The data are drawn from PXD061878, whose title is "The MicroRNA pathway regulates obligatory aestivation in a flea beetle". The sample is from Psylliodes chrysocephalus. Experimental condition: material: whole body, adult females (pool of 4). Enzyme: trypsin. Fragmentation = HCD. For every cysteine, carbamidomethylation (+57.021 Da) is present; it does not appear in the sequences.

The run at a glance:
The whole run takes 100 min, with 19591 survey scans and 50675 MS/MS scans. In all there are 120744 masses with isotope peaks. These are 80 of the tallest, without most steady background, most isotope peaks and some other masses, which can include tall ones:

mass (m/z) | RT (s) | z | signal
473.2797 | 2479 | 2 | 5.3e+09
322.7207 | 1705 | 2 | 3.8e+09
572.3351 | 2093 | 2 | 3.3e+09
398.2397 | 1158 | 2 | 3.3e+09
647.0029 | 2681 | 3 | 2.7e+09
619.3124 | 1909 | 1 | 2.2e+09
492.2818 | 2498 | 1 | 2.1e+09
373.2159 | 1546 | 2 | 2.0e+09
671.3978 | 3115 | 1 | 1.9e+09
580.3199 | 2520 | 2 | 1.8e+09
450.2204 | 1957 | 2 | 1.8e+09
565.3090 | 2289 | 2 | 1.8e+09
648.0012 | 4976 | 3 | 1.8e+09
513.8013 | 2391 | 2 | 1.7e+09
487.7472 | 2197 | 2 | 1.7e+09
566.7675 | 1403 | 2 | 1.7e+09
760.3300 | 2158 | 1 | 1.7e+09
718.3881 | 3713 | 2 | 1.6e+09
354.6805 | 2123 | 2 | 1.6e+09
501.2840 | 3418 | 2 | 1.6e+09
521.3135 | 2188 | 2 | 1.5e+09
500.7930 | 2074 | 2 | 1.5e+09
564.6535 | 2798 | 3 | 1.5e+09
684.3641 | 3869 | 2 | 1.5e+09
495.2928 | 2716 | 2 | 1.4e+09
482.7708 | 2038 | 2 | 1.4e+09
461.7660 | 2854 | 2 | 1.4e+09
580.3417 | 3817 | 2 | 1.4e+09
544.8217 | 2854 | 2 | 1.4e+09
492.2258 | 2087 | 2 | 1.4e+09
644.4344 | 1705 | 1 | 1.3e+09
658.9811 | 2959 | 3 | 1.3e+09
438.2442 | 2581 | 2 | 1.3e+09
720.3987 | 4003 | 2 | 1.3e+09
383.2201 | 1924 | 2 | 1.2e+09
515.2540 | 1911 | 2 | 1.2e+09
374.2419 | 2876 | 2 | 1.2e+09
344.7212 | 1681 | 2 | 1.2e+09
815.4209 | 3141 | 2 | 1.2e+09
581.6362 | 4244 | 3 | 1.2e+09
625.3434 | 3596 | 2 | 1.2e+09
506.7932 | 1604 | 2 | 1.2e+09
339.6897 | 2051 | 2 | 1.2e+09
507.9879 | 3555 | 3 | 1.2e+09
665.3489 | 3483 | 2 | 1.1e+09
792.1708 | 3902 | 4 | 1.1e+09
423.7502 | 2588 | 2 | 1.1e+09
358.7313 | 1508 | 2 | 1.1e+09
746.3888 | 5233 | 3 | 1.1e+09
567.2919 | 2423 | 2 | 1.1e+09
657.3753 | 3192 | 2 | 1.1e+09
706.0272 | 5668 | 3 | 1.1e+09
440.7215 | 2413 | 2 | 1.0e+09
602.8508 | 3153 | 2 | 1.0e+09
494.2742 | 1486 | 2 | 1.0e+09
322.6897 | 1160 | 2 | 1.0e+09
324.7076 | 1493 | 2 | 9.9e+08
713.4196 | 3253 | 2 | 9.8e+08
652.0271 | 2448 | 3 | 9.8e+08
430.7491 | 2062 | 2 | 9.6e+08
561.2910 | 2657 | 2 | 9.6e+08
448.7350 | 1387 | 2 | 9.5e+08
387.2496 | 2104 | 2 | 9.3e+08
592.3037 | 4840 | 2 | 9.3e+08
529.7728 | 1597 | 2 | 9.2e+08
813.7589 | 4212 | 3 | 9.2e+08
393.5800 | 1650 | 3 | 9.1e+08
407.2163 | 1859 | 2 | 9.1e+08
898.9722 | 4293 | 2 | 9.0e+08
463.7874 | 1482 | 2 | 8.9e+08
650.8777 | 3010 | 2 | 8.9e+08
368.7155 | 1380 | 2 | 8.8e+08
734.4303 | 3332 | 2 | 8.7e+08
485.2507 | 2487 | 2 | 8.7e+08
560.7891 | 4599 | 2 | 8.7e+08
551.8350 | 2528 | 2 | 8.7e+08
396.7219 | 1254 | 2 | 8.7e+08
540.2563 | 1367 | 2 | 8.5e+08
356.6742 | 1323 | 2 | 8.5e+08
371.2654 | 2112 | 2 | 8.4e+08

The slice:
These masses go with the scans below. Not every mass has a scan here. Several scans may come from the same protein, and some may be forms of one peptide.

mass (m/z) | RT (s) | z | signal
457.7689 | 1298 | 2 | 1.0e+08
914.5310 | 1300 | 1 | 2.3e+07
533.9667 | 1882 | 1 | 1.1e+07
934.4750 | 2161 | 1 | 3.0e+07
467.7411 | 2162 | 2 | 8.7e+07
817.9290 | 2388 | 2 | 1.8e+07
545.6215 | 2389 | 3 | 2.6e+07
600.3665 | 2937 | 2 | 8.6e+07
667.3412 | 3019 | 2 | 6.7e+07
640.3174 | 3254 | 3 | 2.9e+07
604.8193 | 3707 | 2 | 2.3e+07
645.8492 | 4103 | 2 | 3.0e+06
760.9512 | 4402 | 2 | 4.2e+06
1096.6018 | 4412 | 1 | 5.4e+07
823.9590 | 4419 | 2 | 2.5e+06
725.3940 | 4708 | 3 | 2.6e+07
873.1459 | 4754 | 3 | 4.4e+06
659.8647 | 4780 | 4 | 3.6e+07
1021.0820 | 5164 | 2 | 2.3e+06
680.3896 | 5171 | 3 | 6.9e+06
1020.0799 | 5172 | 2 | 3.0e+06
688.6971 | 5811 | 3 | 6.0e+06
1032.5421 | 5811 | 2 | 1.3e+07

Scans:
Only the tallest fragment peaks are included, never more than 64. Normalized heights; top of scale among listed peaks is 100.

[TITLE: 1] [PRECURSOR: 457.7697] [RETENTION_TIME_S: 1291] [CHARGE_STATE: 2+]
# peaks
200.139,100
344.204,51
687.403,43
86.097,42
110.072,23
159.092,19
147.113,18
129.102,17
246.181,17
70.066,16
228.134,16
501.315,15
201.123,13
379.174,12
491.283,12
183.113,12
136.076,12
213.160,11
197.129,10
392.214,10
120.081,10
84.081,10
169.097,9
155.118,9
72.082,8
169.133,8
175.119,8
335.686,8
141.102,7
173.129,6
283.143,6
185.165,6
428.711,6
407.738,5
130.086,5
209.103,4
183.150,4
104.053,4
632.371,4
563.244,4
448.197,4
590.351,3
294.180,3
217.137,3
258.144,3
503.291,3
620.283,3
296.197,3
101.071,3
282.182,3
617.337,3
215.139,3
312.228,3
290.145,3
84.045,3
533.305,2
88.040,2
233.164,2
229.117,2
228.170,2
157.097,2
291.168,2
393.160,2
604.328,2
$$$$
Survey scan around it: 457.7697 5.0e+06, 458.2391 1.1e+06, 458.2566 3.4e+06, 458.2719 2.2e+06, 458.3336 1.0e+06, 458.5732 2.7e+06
What each peak is:
ion	m/z
y1 +K	147.113
y3 +GS	291.168
y4 +T	392.214
y5 +V	491.283
y6 +V	590.351
y7 +P	687.403
y7 2+	344.204
b2 +NI	228.134
y1-H2O	129.102
y1-NH3	130.086
a2	200.139
internal PV-CO	169.133
internal VT-CO	173.129
internal VT-H2O	183.113
internal PV	197.129
internal VT	201.123
internal VTG	258.144
internal PVV	296.197
Imm-P	70.066
Imm-V	72.082
Imm-K-NH3	84.081
Imm-L/I	86.097
Call: NIPVVTGSK
Match probability: 0.99
Next best: none

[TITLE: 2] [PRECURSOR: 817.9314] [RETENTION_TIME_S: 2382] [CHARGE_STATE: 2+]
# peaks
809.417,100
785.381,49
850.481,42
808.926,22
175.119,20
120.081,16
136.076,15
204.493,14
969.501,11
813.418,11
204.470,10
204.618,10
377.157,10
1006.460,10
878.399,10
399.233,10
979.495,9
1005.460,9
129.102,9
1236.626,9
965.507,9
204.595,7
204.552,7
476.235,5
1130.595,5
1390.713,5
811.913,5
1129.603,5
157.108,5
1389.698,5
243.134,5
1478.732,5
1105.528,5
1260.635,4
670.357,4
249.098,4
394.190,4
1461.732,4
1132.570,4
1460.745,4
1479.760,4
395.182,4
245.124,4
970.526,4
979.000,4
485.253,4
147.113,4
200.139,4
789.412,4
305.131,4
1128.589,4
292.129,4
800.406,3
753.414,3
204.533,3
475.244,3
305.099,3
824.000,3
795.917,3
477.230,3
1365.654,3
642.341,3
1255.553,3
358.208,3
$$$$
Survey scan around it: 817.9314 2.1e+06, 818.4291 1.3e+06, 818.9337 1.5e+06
What each peak is:
ion	m/z
y1 +R	175.119
y7	850.481
y8 +D	965.507
y11 +AAE	1236.626
y12 +E	1365.654
y13 +I	1478.732
b3 +RIE	399.233
b6 +AAE	670.357
b7 +D	785.381
b9 +IA	969.501
b9 2+	485.253
b10 +Y	1132.570
b11 +Q	1260.635
b13 +LS	1460.745
y1-H2O	157.108
y2-NH3	245.124
y3-NH3	358.208
y13-NH3	1461.732
precursor-H2O 2+	808.926
precursor-NH3 2+	809.417
internal IE	243.134
internal YQ	292.129
Imm-Y	136.076
Call: RIEAAEDIAYQLSR
Match probability: 0.99
Next best: none

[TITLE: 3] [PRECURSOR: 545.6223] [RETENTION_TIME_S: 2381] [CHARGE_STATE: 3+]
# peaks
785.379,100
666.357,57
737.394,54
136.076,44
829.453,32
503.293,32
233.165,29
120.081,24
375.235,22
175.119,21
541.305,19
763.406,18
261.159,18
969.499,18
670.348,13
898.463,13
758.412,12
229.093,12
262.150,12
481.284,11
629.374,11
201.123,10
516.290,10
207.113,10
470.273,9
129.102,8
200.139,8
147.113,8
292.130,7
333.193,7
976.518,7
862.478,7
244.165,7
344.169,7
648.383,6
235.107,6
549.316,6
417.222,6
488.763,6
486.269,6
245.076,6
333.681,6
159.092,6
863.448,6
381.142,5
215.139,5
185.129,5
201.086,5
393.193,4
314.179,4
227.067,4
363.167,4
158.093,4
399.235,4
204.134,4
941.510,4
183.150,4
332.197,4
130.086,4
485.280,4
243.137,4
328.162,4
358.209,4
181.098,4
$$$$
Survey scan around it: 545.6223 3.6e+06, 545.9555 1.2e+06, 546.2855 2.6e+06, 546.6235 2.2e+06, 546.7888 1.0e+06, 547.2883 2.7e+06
Same neutral mass as scan 2, at another charge and at about the same time. Shared peaks include that scan's b3, b6, b7, b9 and y1.
What each peak is:
ion	m/z
y1 +R	175.119
y2 +S	262.150
y3 +L	375.235
y4 +Q	503.293
y5 +Y	666.357
y5 2+	333.681
y6 +A	737.394
b3 +RIE	399.235
b4 +A	470.273
b5 +A	541.305
b6 +E	670.348
b7 +D	785.379
b7 2+	393.193
b8 +I	898.463
b9 +A	969.499
y1-NH3	158.093
y3-NH3	358.209
y4-H2O	485.280
y4-NH3	486.269
a9	941.510
internal IA	185.129
internal EA	201.086
internal LS	201.123
internal AY-CO	207.113
internal ED-H2O	227.067
internal AY	235.107
internal ED	245.076
internal YQ	292.130
internal AYQ	363.167
Imm-Y	136.076
Call: RIEAAEDIAYQLSR
Match probability: 0.99
Next best: none

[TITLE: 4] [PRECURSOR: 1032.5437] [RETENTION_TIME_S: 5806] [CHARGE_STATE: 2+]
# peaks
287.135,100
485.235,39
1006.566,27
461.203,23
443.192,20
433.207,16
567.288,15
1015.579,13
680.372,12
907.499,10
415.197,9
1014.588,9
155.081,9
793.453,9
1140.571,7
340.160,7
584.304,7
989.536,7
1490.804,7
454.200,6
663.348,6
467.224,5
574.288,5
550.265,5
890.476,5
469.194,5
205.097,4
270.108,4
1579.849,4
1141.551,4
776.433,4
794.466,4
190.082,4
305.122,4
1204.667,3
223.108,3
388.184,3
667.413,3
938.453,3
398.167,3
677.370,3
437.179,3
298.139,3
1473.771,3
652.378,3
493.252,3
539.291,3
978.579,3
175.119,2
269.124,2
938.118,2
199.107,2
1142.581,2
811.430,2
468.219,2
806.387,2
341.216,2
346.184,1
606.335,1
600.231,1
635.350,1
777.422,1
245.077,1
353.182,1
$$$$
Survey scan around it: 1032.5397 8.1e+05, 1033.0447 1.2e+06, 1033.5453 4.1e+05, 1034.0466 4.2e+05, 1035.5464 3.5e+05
What each peak is:
ion	m/z
y2 +GN	190.082
y3 +P	287.135
y4 +T	388.184
y5 +P	485.235
y6 +V	584.304
y8 +LN	811.430
y15	1490.804
b3 +[Gln->pyro-Glu]-QVS	298.139
b4 +Y	461.203
b5 +L	574.288
b11	1140.571
b15	1579.849
y3-H2O	269.124
y3-NH3	270.108
y5-H2O	467.224
y15-NH3	1473.771
b4-H2O	443.192
a4	433.207
internal PG	155.081
internal PT	199.107
internal PGGQ	340.160
internal NLL	341.216
internal PTPG	353.182
internal PGGQNL	567.288
Call: [Gln->pyro-Glu]-QVSYLPGGQNLLLNVPTPGN
Match probability: 0.99
Next best: none

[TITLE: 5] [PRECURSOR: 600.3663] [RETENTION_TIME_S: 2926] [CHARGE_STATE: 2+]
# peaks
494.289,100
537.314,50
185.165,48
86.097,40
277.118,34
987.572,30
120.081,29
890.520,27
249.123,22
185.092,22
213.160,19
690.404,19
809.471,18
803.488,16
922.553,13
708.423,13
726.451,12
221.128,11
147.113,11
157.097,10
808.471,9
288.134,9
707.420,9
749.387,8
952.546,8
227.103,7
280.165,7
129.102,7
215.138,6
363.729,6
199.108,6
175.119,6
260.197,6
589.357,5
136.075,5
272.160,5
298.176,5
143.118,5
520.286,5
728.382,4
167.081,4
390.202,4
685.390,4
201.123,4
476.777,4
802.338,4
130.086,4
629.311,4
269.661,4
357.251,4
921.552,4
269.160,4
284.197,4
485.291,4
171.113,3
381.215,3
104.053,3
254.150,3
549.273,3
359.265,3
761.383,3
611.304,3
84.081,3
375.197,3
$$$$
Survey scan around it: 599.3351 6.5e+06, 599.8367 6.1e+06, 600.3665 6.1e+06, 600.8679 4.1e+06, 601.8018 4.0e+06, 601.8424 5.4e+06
What each peak is:
ion	m/z
y1 +K	147.113
y2 +L	260.197
y3 +V	359.265
y5 +TE	589.357
y6 +T	690.404
y7 +I	803.488
y8 +S	890.520
y9 +P	987.572
y9 2+	494.289
b2 +VL	213.160
y1-H2O	129.102
y1-NH3	130.086
a2	185.165
internal PS-CO	157.097
internal PS-H2O	167.081
internal PS	185.092
internal SI	201.123
internal IT	215.138
internal LPS-H2O	280.165
internal LPS	298.176
internal PSITTE	629.311
Imm-K-NH3	84.081
Imm-L/I	86.097
Call: VLPSITTEVLK
Match probability: 0.99
Next best: none

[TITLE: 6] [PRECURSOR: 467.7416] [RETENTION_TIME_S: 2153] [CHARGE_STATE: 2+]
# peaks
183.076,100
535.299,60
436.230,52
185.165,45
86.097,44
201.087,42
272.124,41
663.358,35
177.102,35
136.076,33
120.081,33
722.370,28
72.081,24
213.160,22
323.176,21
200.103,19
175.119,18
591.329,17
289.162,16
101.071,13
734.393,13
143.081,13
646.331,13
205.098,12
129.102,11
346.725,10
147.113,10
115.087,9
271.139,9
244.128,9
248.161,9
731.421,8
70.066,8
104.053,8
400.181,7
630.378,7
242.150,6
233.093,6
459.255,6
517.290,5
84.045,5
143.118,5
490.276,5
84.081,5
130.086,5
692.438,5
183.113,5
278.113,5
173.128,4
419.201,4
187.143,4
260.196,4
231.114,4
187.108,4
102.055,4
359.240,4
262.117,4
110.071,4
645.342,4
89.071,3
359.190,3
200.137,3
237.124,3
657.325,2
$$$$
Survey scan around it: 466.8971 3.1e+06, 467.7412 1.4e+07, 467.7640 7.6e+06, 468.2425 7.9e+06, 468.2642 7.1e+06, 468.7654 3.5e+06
What each peak is:
ion	m/z
y1 +R	175.119
y2 +N	289.162
y3 +F	436.230
y4 +V	535.299
y5 +Q	663.358
y6 +A	734.393
b2 +[Acetyl]-SA	201.087
b3 +A	272.124
b4 +Q	400.181
y3-NH3	419.201
y4-H2O	517.290
y6-NH3 2+	359.190
b2-H2O	183.076
a1	102.055
a3	244.128
internal AA-CO	115.087
internal AA	143.081
internal AQ	200.103
internal FN	262.117
internal AAQ	271.139
Imm-V	72.081
Imm-Q-NH3	84.045
Imm-Q	101.071
Imm-F	120.081
Call: [Acetyl]-SAAQVFNR
Match probability: 0.99
Next best: none

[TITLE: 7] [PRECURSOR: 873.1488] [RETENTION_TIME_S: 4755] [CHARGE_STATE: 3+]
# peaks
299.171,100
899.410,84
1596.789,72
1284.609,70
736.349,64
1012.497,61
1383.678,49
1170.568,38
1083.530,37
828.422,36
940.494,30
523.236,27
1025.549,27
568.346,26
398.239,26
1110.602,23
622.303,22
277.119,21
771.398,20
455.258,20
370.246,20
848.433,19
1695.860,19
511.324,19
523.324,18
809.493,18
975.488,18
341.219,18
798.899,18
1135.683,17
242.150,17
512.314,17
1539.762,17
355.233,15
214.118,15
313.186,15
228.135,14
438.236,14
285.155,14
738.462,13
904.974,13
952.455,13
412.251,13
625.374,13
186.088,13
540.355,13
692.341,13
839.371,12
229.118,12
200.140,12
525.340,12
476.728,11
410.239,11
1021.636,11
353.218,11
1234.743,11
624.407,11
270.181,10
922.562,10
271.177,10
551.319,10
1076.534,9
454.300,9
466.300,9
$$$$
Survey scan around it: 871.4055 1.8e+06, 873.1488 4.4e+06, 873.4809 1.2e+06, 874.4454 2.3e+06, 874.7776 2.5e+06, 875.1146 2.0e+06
What each peak is:
ion	m/z
y5	523.236
y6 +V	622.303
y7 +N	736.349
y8 +Y	899.410
y9 +L	1012.497
y10 +A	1083.530
y11 +S	1170.568
y12 +N	1284.609
y13 +V	1383.678
y13 2+	692.341
y15 +GV	1539.762
y16 +G	1596.789
y16 2+	798.899
y17 +V	1695.860
y17 2+	848.433
y18 2+ +L	904.974
y19 2+ +A	940.494
y21 2+ +GI	1025.549
y23 2+ +GL	1110.602
b3 +IGQ	299.171
b4 +V	398.239
b5 +G	455.258
b6 +L	568.346
b7 +G	625.374
b8 +I	738.462
b9 +A	809.493
b10 +L	922.562
b11 +V	1021.636
b13 +GG	1135.683
b14 +V	1234.743
b5-NH3	438.236
b6-NH3	551.319
a3	271.177
a4	370.246
internal GQ	186.088
internal QV-CO	200.140
internal VN	214.118
internal QV	228.135
internal GIA	242.150
internal VGL	270.181
internal GQV	285.155
internal VVN	313.186
internal GLGI	341.219
internal LGIA	355.233
Call: IGQVGLGIALVGGVVNSALYNVD[Dehydrated]GGHR
Match probability: 0.80
Next best: none

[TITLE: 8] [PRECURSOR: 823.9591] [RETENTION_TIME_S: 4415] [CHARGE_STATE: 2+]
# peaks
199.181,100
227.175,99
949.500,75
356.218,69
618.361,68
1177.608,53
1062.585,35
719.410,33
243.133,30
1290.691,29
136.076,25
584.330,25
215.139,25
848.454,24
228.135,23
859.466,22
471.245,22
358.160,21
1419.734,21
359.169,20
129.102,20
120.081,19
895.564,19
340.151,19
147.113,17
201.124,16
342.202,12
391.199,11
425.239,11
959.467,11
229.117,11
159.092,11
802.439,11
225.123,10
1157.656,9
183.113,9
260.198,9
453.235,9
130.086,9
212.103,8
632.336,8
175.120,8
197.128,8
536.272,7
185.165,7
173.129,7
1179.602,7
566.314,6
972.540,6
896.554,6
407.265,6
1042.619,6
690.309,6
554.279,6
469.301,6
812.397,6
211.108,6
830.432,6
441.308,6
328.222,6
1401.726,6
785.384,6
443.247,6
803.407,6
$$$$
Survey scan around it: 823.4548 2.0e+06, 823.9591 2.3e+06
What each peak is:
ion	m/z
y1 +K	147.113
y2 +I	260.198
y3 +F	407.265
y5 +PN	618.361
y6 +T	719.410
y7 +E	848.454
y8 +T	949.500
y9 +I	1062.585
y10 +D	1177.608
y11 +L	1290.691
y12 +E	1419.734
b2 +LL	227.175
b3 +E	356.218
b4 +L	469.301
b5 +D	584.330
y1-H2O	129.102
y1-NH3	130.086
y12-H2O	1401.726
b5-H2O	566.314
a2	199.181
a3	328.222
a4	441.308
internal IT-H2O	197.128
internal LD-CO	201.124
internal PN	212.103
internal IT	215.139
internal LE-H2O	225.123
internal LD	229.117
internal LE	243.133
internal ELD-H2O	340.151
internal LDI	342.202
internal ELD	358.160
internal PNF	359.169
internal LDIT	443.247
internal LELD	471.245
Imm-F	120.081
Call: LLELDITETPNFIK picked at isotope +1
Match probability: 0.99
Next best: none

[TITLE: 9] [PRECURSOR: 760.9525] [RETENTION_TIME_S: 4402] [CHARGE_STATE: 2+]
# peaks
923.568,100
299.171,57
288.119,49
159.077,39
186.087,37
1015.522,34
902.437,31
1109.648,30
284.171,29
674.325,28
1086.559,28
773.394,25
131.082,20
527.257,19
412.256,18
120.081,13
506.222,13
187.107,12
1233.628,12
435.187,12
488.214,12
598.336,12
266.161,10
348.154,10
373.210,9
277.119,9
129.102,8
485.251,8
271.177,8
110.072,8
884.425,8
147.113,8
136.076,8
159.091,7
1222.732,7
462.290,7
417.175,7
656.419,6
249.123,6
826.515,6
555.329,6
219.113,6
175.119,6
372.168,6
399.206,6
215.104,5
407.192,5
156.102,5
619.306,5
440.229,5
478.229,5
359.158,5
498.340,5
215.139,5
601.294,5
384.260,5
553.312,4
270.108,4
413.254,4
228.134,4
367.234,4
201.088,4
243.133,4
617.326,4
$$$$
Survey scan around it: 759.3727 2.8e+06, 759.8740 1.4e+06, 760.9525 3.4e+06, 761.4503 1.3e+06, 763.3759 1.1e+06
What each peak is:
ion	m/z
y1 +R	175.119
y4 +PII	498.340
y8	826.515
y9 +P	923.568
y9 2+	462.290
y10 +W	1109.648
y10 2+	555.329
y11 +I	1222.732
b2 +AN	186.087
b3 +I	299.171
b4 +I	412.256
b5 +W	598.336
y3-NH3	384.260
a3	271.177
internal IIW	413.254
Imm-W	159.091
Call: ANIIWPGLSAPIIR
Match probability: 0.99
Next best: none

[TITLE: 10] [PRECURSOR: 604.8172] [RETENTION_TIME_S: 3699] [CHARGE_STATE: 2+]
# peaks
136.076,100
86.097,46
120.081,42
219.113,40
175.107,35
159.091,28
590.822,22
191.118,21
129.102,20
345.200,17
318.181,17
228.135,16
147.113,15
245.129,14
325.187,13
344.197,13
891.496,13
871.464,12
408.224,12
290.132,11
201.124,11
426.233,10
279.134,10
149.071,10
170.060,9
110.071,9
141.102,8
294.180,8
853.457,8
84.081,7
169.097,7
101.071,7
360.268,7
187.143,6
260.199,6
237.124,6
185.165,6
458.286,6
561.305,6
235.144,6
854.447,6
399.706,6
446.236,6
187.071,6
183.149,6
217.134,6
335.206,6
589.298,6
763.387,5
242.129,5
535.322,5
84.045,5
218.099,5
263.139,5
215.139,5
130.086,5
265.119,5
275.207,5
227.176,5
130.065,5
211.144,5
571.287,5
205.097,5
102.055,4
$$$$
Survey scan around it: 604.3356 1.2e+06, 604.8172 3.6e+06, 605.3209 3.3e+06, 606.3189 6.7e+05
What each peak is:
ion	m/z
y1 +K	147.113
y2 +F	294.180
y5 +AAV	535.322
y8 +NEI	891.496
y1-H2O	129.102
y1-NH3	130.086
a2	290.132
internal AVF	318.181
Imm-E-H2O	84.045
Imm-K-NH3	84.081
Imm-L/I	86.097
Imm-E	102.055
Imm-F	120.081
Imm-W	159.091
Call: WMNEIAAVFK
Match probability: 0.60
Next best: none

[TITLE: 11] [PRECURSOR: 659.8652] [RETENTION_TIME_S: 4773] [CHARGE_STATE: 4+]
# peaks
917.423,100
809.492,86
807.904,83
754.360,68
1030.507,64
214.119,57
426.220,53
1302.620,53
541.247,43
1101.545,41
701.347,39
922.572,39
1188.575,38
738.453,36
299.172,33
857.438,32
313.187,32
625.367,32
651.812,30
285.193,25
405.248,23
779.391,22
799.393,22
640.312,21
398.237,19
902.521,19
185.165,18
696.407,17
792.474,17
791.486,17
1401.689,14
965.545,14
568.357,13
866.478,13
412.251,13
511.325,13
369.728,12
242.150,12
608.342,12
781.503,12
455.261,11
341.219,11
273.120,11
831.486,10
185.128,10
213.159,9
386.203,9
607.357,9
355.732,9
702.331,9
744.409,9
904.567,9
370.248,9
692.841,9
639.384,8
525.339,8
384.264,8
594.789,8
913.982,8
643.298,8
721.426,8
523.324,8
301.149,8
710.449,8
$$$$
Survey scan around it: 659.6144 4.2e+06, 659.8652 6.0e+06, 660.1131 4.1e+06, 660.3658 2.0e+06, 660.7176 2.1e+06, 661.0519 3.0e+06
What each peak is:
ion	m/z
y4	426.220
y5 +D	541.247
y6 +V	640.312
y7 +N	754.360
y8 +Y	917.423
y9 +L	1030.507
y10 +A	1101.545
y11 +S	1188.575
y11 2+	594.789
y12 +N	1302.620
y12 2+	651.812
y13 +V	1401.689
y13 2+	701.347
y15 2+ +GV	779.391
y16 2+ +G	807.904
y17 2+ +V	857.438
y18 2+ +L	913.982
b3 +IGQ	299.172
b4 +V	398.237
b5 +G	455.261
b7 +LG	625.367
b8 +I	738.453
b9 +A	809.492
b10 +L	922.572
y12-NH3 2+	643.298
y13-NH3 2+	692.841
y16-NH3 2+	799.393
b7-H2O	607.357
b7-NH3	608.342
b8-NH3	721.426
b10-H2O	904.567
a4	370.248
internal IA	185.128
internal LV-CO	185.165
internal LV	213.159
internal VN	214.119
internal GIA	242.150
internal NSA	273.120
internal VNS	301.149
internal VVN	313.187
internal GLGI	341.219
internal NSAL	386.203
Call: IGQVGLGIALVGGVVNSALYNVDGGHR picked at isotope +1
Match probability: 0.99
Next best: none

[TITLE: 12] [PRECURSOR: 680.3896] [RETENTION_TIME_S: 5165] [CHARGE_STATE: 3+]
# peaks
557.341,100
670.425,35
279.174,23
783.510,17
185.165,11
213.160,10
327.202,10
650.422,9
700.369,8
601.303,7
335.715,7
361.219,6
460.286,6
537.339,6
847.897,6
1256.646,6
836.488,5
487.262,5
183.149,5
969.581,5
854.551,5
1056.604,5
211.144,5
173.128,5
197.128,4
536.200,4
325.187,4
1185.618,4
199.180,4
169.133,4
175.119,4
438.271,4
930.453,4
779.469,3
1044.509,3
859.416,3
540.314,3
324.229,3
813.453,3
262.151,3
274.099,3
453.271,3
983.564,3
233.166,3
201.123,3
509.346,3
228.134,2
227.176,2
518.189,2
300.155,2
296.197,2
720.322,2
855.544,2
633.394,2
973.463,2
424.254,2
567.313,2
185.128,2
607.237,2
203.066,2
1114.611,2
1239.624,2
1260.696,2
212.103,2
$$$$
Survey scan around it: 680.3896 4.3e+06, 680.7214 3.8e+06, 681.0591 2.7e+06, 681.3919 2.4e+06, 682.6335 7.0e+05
What each peak is:
ion	m/z
y1 +R	175.119
y2 +S	262.151
y3 +V	361.219
y4 +V	460.286
y5 +P	557.341
y5 2+	279.174
y6 +L	670.425
y6 2+	335.715
y7 +I	783.510
y8 +A	854.551
y9 +D	969.581
y10 +S	1056.604
y12 +GF	1260.696
b2 +VL	213.160
b3 +N	327.202
b4 +P	424.254
b5 +I	537.339
b6 +I	650.422
b7 +E	779.469
b8 +G	836.488
b9 +F	983.564
b11 +SD	1185.618
b12 +A	1256.646
y5-NH3	540.314
b6-NH3	633.394
b12-NH3	1239.624
a2	185.165
a5	509.346
internal PV-CO	169.133
internal PI-CO	183.149
internal AI	185.128
internal PV	197.128
internal II-CO	199.180
internal SD	203.066
internal PI	211.144
internal NP	212.103
internal II	227.176
internal LN	228.134
internal PVV	296.197
internal IEG	300.155
internal PII	324.229
internal LNP	325.187
internal LNPI	438.271
internal PIIE	453.271
Call: VLNPIIEGFSDAILPVVSR
Match probability: 0.99
Next best: none

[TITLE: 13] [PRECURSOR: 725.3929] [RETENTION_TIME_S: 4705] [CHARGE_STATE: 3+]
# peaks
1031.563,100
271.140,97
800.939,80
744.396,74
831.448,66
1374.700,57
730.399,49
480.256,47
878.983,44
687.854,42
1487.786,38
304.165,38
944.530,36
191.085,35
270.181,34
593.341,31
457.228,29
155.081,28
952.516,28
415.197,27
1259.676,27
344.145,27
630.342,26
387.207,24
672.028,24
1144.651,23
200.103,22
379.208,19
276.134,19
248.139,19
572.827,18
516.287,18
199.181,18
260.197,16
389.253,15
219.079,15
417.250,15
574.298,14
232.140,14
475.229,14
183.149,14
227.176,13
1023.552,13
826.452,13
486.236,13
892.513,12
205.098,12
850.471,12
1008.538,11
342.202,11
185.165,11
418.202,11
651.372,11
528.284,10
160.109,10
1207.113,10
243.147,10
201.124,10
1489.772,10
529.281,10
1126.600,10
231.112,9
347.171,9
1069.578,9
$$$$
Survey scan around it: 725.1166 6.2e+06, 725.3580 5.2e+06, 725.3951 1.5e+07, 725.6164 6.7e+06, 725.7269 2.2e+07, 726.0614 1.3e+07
What each peak is:
ion	m/z
y2 +GR	232.140
y3 +F	379.208
y4 +T	480.256
y5 +L	593.341
y6 +H	730.399
y7 +T	831.448
y8 +L	944.530
y9 +S	1031.563
y9 2+	516.287
y10 +I	1144.651
y10 2+	572.827
y11 +D	1259.676
y11 2+	630.342
y12 +D	1374.700
y12 2+	687.854
y13 +L	1487.786
y13 2+	744.396
y14 2+ +I	800.939
y15 2+ +V	850.471
y16 2+ +G	878.983
y17 2+ +F	952.516
b3 +AAQ	271.140
b5 +FG	475.229
b6 +V	574.298
a3	243.147
internal IL-CO	199.181
internal AQ	200.103
internal IS	201.124
internal FG	205.098
internal IL	227.176
internal QF-CO	248.139
internal GVI	270.181
internal QF	276.134
internal FGV	304.165
internal ILD	342.202
internal LDD	344.145
internal AQF	347.171
internal FGVI	417.250
internal ILDD	457.228
Call: AAQFGVILDDISLTHLTFGR
Match probability: 0.99
Next best: none
Likely co-fragmented peptide: SMGPLCDADTVVHLQHLMLQYVELK (4+, m/z 725.11): b2 219.079, y2 260.197, b5 486.236, y5 651.372, y7 892.513, y8 1023.552

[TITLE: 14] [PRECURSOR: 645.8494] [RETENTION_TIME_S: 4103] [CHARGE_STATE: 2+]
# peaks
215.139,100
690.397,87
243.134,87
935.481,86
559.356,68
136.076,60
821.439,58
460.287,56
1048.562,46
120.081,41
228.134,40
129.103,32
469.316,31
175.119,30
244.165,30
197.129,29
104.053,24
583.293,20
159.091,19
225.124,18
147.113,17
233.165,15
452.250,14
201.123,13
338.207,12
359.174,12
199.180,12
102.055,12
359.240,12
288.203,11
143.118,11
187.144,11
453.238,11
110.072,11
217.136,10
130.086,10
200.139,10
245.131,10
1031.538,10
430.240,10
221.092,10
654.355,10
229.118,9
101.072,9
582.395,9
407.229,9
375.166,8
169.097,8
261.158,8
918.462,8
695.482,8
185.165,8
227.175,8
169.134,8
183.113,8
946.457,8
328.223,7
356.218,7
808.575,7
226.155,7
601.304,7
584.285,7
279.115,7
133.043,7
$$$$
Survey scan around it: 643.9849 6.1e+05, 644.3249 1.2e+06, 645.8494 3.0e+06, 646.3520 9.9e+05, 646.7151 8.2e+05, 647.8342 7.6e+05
What each peak is:
ion	m/z
y1 +R	175.119
y2 +L	288.203
y3 +A	359.240
y4 +T	460.287
y5 +V	559.356
y6 +M	690.397
y7 +M	821.439
y8 +N	935.481
y9 +L	1048.562
b2 +EL	243.134
b3 +L	356.218
b5 +NM	601.304
y8-NH3	918.462
y9-NH3	1031.538
b2-H2O	225.124
b3-H2O	338.207
b4-H2O	452.250
b4-NH3	453.238
b5-H2O	583.293
a1	102.055
a2	215.139
a3	328.223
internal VT-H2O	183.113
internal LL-CO	199.180
internal LN-CO	200.139
internal VT	201.123
internal LL	227.175
internal LN	228.134
internal LNM	359.174
Imm-M	104.053
Call: ELLNMMVTALR
Match probability: 0.99
Next best: none

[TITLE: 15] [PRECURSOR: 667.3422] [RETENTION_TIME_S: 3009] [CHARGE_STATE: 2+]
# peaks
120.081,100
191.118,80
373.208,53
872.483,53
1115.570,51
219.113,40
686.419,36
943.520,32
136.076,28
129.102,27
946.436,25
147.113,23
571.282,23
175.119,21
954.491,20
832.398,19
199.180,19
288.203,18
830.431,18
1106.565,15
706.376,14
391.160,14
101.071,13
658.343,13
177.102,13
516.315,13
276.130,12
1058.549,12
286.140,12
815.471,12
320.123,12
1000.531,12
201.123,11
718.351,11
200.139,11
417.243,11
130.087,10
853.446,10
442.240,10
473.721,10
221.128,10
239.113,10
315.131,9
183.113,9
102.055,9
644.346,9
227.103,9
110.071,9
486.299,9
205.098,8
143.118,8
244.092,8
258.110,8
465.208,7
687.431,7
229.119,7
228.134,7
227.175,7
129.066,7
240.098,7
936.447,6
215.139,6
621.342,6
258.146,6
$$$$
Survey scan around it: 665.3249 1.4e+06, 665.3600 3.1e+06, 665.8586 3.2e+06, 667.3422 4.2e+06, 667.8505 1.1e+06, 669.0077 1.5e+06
What each peak is:
ion	m/z
y1 +R	175.119
y2 +L	288.203
y3 +E	417.243
y4 +V	516.315
y6 +GL	686.419
y7 +E	815.471
y8 +G	872.483
y9 +A	943.520
y10 +D	1058.549
y11 +G	1115.570
b2 +AF	219.113
b3 +G	276.130
b4 +D	391.160
a2	191.118
internal AG-CO	101.071
internal AG	129.066
internal FG-CO	177.102
internal VE-CO	201.123
internal FG	205.098
internal VE	229.119
internal AGE-H2O	240.098
internal GDA	244.092
internal AGE	258.110
internal AGEG	315.131
internal FGD	320.123
Imm-E	102.055
Imm-F	120.081
Call: AFGDAGEGLVELR
Match probability: 0.99
Next best: none

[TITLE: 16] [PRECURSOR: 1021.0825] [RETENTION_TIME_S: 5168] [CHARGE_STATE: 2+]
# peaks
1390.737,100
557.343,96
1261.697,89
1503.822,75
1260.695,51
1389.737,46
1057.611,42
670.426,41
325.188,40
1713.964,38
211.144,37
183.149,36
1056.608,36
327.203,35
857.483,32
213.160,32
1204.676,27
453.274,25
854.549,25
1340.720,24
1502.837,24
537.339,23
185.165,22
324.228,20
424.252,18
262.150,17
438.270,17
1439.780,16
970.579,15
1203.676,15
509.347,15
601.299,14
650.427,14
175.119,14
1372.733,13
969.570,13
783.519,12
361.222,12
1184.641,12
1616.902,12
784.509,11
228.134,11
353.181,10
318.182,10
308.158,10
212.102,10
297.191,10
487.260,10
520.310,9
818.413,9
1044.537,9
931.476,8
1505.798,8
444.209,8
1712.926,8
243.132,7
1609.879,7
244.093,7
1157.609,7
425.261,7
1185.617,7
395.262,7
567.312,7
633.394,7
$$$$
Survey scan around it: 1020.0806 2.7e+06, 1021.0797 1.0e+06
What each peak is:
ion	m/z
y1 +R	175.119
y2 +S	262.150
y3 +V	361.222
y5 +PV	557.343
y6 +L	670.426
y7 +I	783.519
y8 +A	854.549
y9 +D	969.570
y10 +S	1056.608
y11 +F	1203.676
y12 +G	1260.695
y13 +E	1389.737
y14 +I	1502.837
b2 +VL	213.160
b3 +N	327.203
b4 +P	424.252
b5 +I	537.339
b6 +I	650.427
b11	1185.617
y13-NH3	1372.733
b5-NH3	520.310
b6-NH3	633.394
a2	185.165
a5	509.347
internal PI-CO	183.149
internal PI	211.144
internal NP	212.102
internal LN	228.134
internal IE	243.132
internal PII	324.228
internal LNP	325.188
internal LNPI	438.270
internal PIIE	453.274
y9 M+1	970.579
y10 M+1	1057.611
y11 M+1	1204.676
y12 M+1	1261.697
y13 M+1	1390.737
Call: VLNPIIEGFSDAILPVVSR picked at isotope +2
Match probability: 0.99
Next best: none

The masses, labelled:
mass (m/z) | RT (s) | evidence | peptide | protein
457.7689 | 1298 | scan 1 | NIPVVTGSK | Prohibitin (A0A9P0CPU5)
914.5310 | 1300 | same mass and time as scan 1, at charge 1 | NIPVVTGSK | Prohibitin (A0A9P0CPU5)
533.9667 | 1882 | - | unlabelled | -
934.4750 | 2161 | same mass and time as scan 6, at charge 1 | [Acetyl]-SAAQVFNR | Prohibitin (A0A9P0CPU5)
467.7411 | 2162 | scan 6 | [Acetyl]-SAAQVFNR | Prohibitin (A0A9P0CPU5)
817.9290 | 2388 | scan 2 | RIEAAEDIAYQLSR | Prohibitin (A0A9P0CPU5)
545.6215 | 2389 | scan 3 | RIEAAEDIAYQLSR | Prohibitin (A0A9P0CPU5)
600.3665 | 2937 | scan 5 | VLPSITTEVLK | Prohibitin (A0A9P0CPU5)
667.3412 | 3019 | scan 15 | AFGDAGEGLVELR | Prohibitin (A0A9P0CPU5)
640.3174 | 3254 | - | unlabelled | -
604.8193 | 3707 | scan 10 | WMNEIAAVFK (uncertain) | Alanine--tRNA ligase (A0A9P0GF61), if the peptide is right
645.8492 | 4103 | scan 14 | ELLNMMVTALR | Alanine--tRNA ligase (A0A9P0GF61)
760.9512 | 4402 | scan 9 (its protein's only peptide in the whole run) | ANIIWPGLSAPIIR | Small ribosomal subunit protein uS5m (A0A9P0D5F2) (rests on one peptide)
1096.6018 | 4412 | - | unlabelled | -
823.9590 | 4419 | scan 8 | LLELDITETPNFIK picked at isotope +1 | Alanine--tRNA ligase (A0A9P0GF61)
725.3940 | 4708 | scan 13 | AAQFGVILDDISLTHLTFGR | Prohibitin (A0A9P0CPU5)
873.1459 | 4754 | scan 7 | IGQVGLGIALVGGVVNSALYNVD[Dehydrated]GGHR (uncertain) | Prohibitin (A0A9P0CPU5), if the peptide is right
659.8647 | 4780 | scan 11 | IGQVGLGIALVGGVVNSALYNVDGGHR picked at isotope +1 | Prohibitin (A0A9P0CPU5)
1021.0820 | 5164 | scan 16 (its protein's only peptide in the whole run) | VLNPIIEGFSDAILPVVSR picked at isotope +2 | EGF-like domain-containing protein (A0A9P0GMN0) (rests on one peptide)
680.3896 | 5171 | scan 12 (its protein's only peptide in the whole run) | VLNPIIEGFSDAILPVVSR | EGF-like domain-containing protein (A0A9P0GMN0) (rests on one peptide)
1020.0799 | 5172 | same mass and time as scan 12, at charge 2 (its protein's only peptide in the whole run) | VLNPIIEGFSDAILPVVSR | EGF-like domain-containing protein (A0A9P0GMN0) (rests on one peptide)
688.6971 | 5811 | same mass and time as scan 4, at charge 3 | [Gln->pyro-Glu]-QVSYLPGGQNLLLNVPTPGN | Prohibitin (A0A9P0CPU5)
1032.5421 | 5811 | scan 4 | [Gln->pyro-Glu]-QVSYLPGGQNLLLNVPTPGN | Prohibitin (A0A9P0CPU5)

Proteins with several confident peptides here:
- Scans 1, 2, 3, 4, 5, 6, 11, 13 and 15: 8 peptides of Prohibitin (PSYICH_LOCUS6938, A0A9P0CPU5). These scans cover residues 2-36, 76-84, 119-129, 159-178, 228-254 and 257-276 of its 276 residues. Scan 7 may belong here too.
- Scans 8 and 14: 2 peptides of Alanine--tRNA ligase (PSYICH_LOCUS10802, A0A9P0GF61). These scans cover residues 426-439 and 815-825 of its 1003 residues. Scan 10 may belong here too.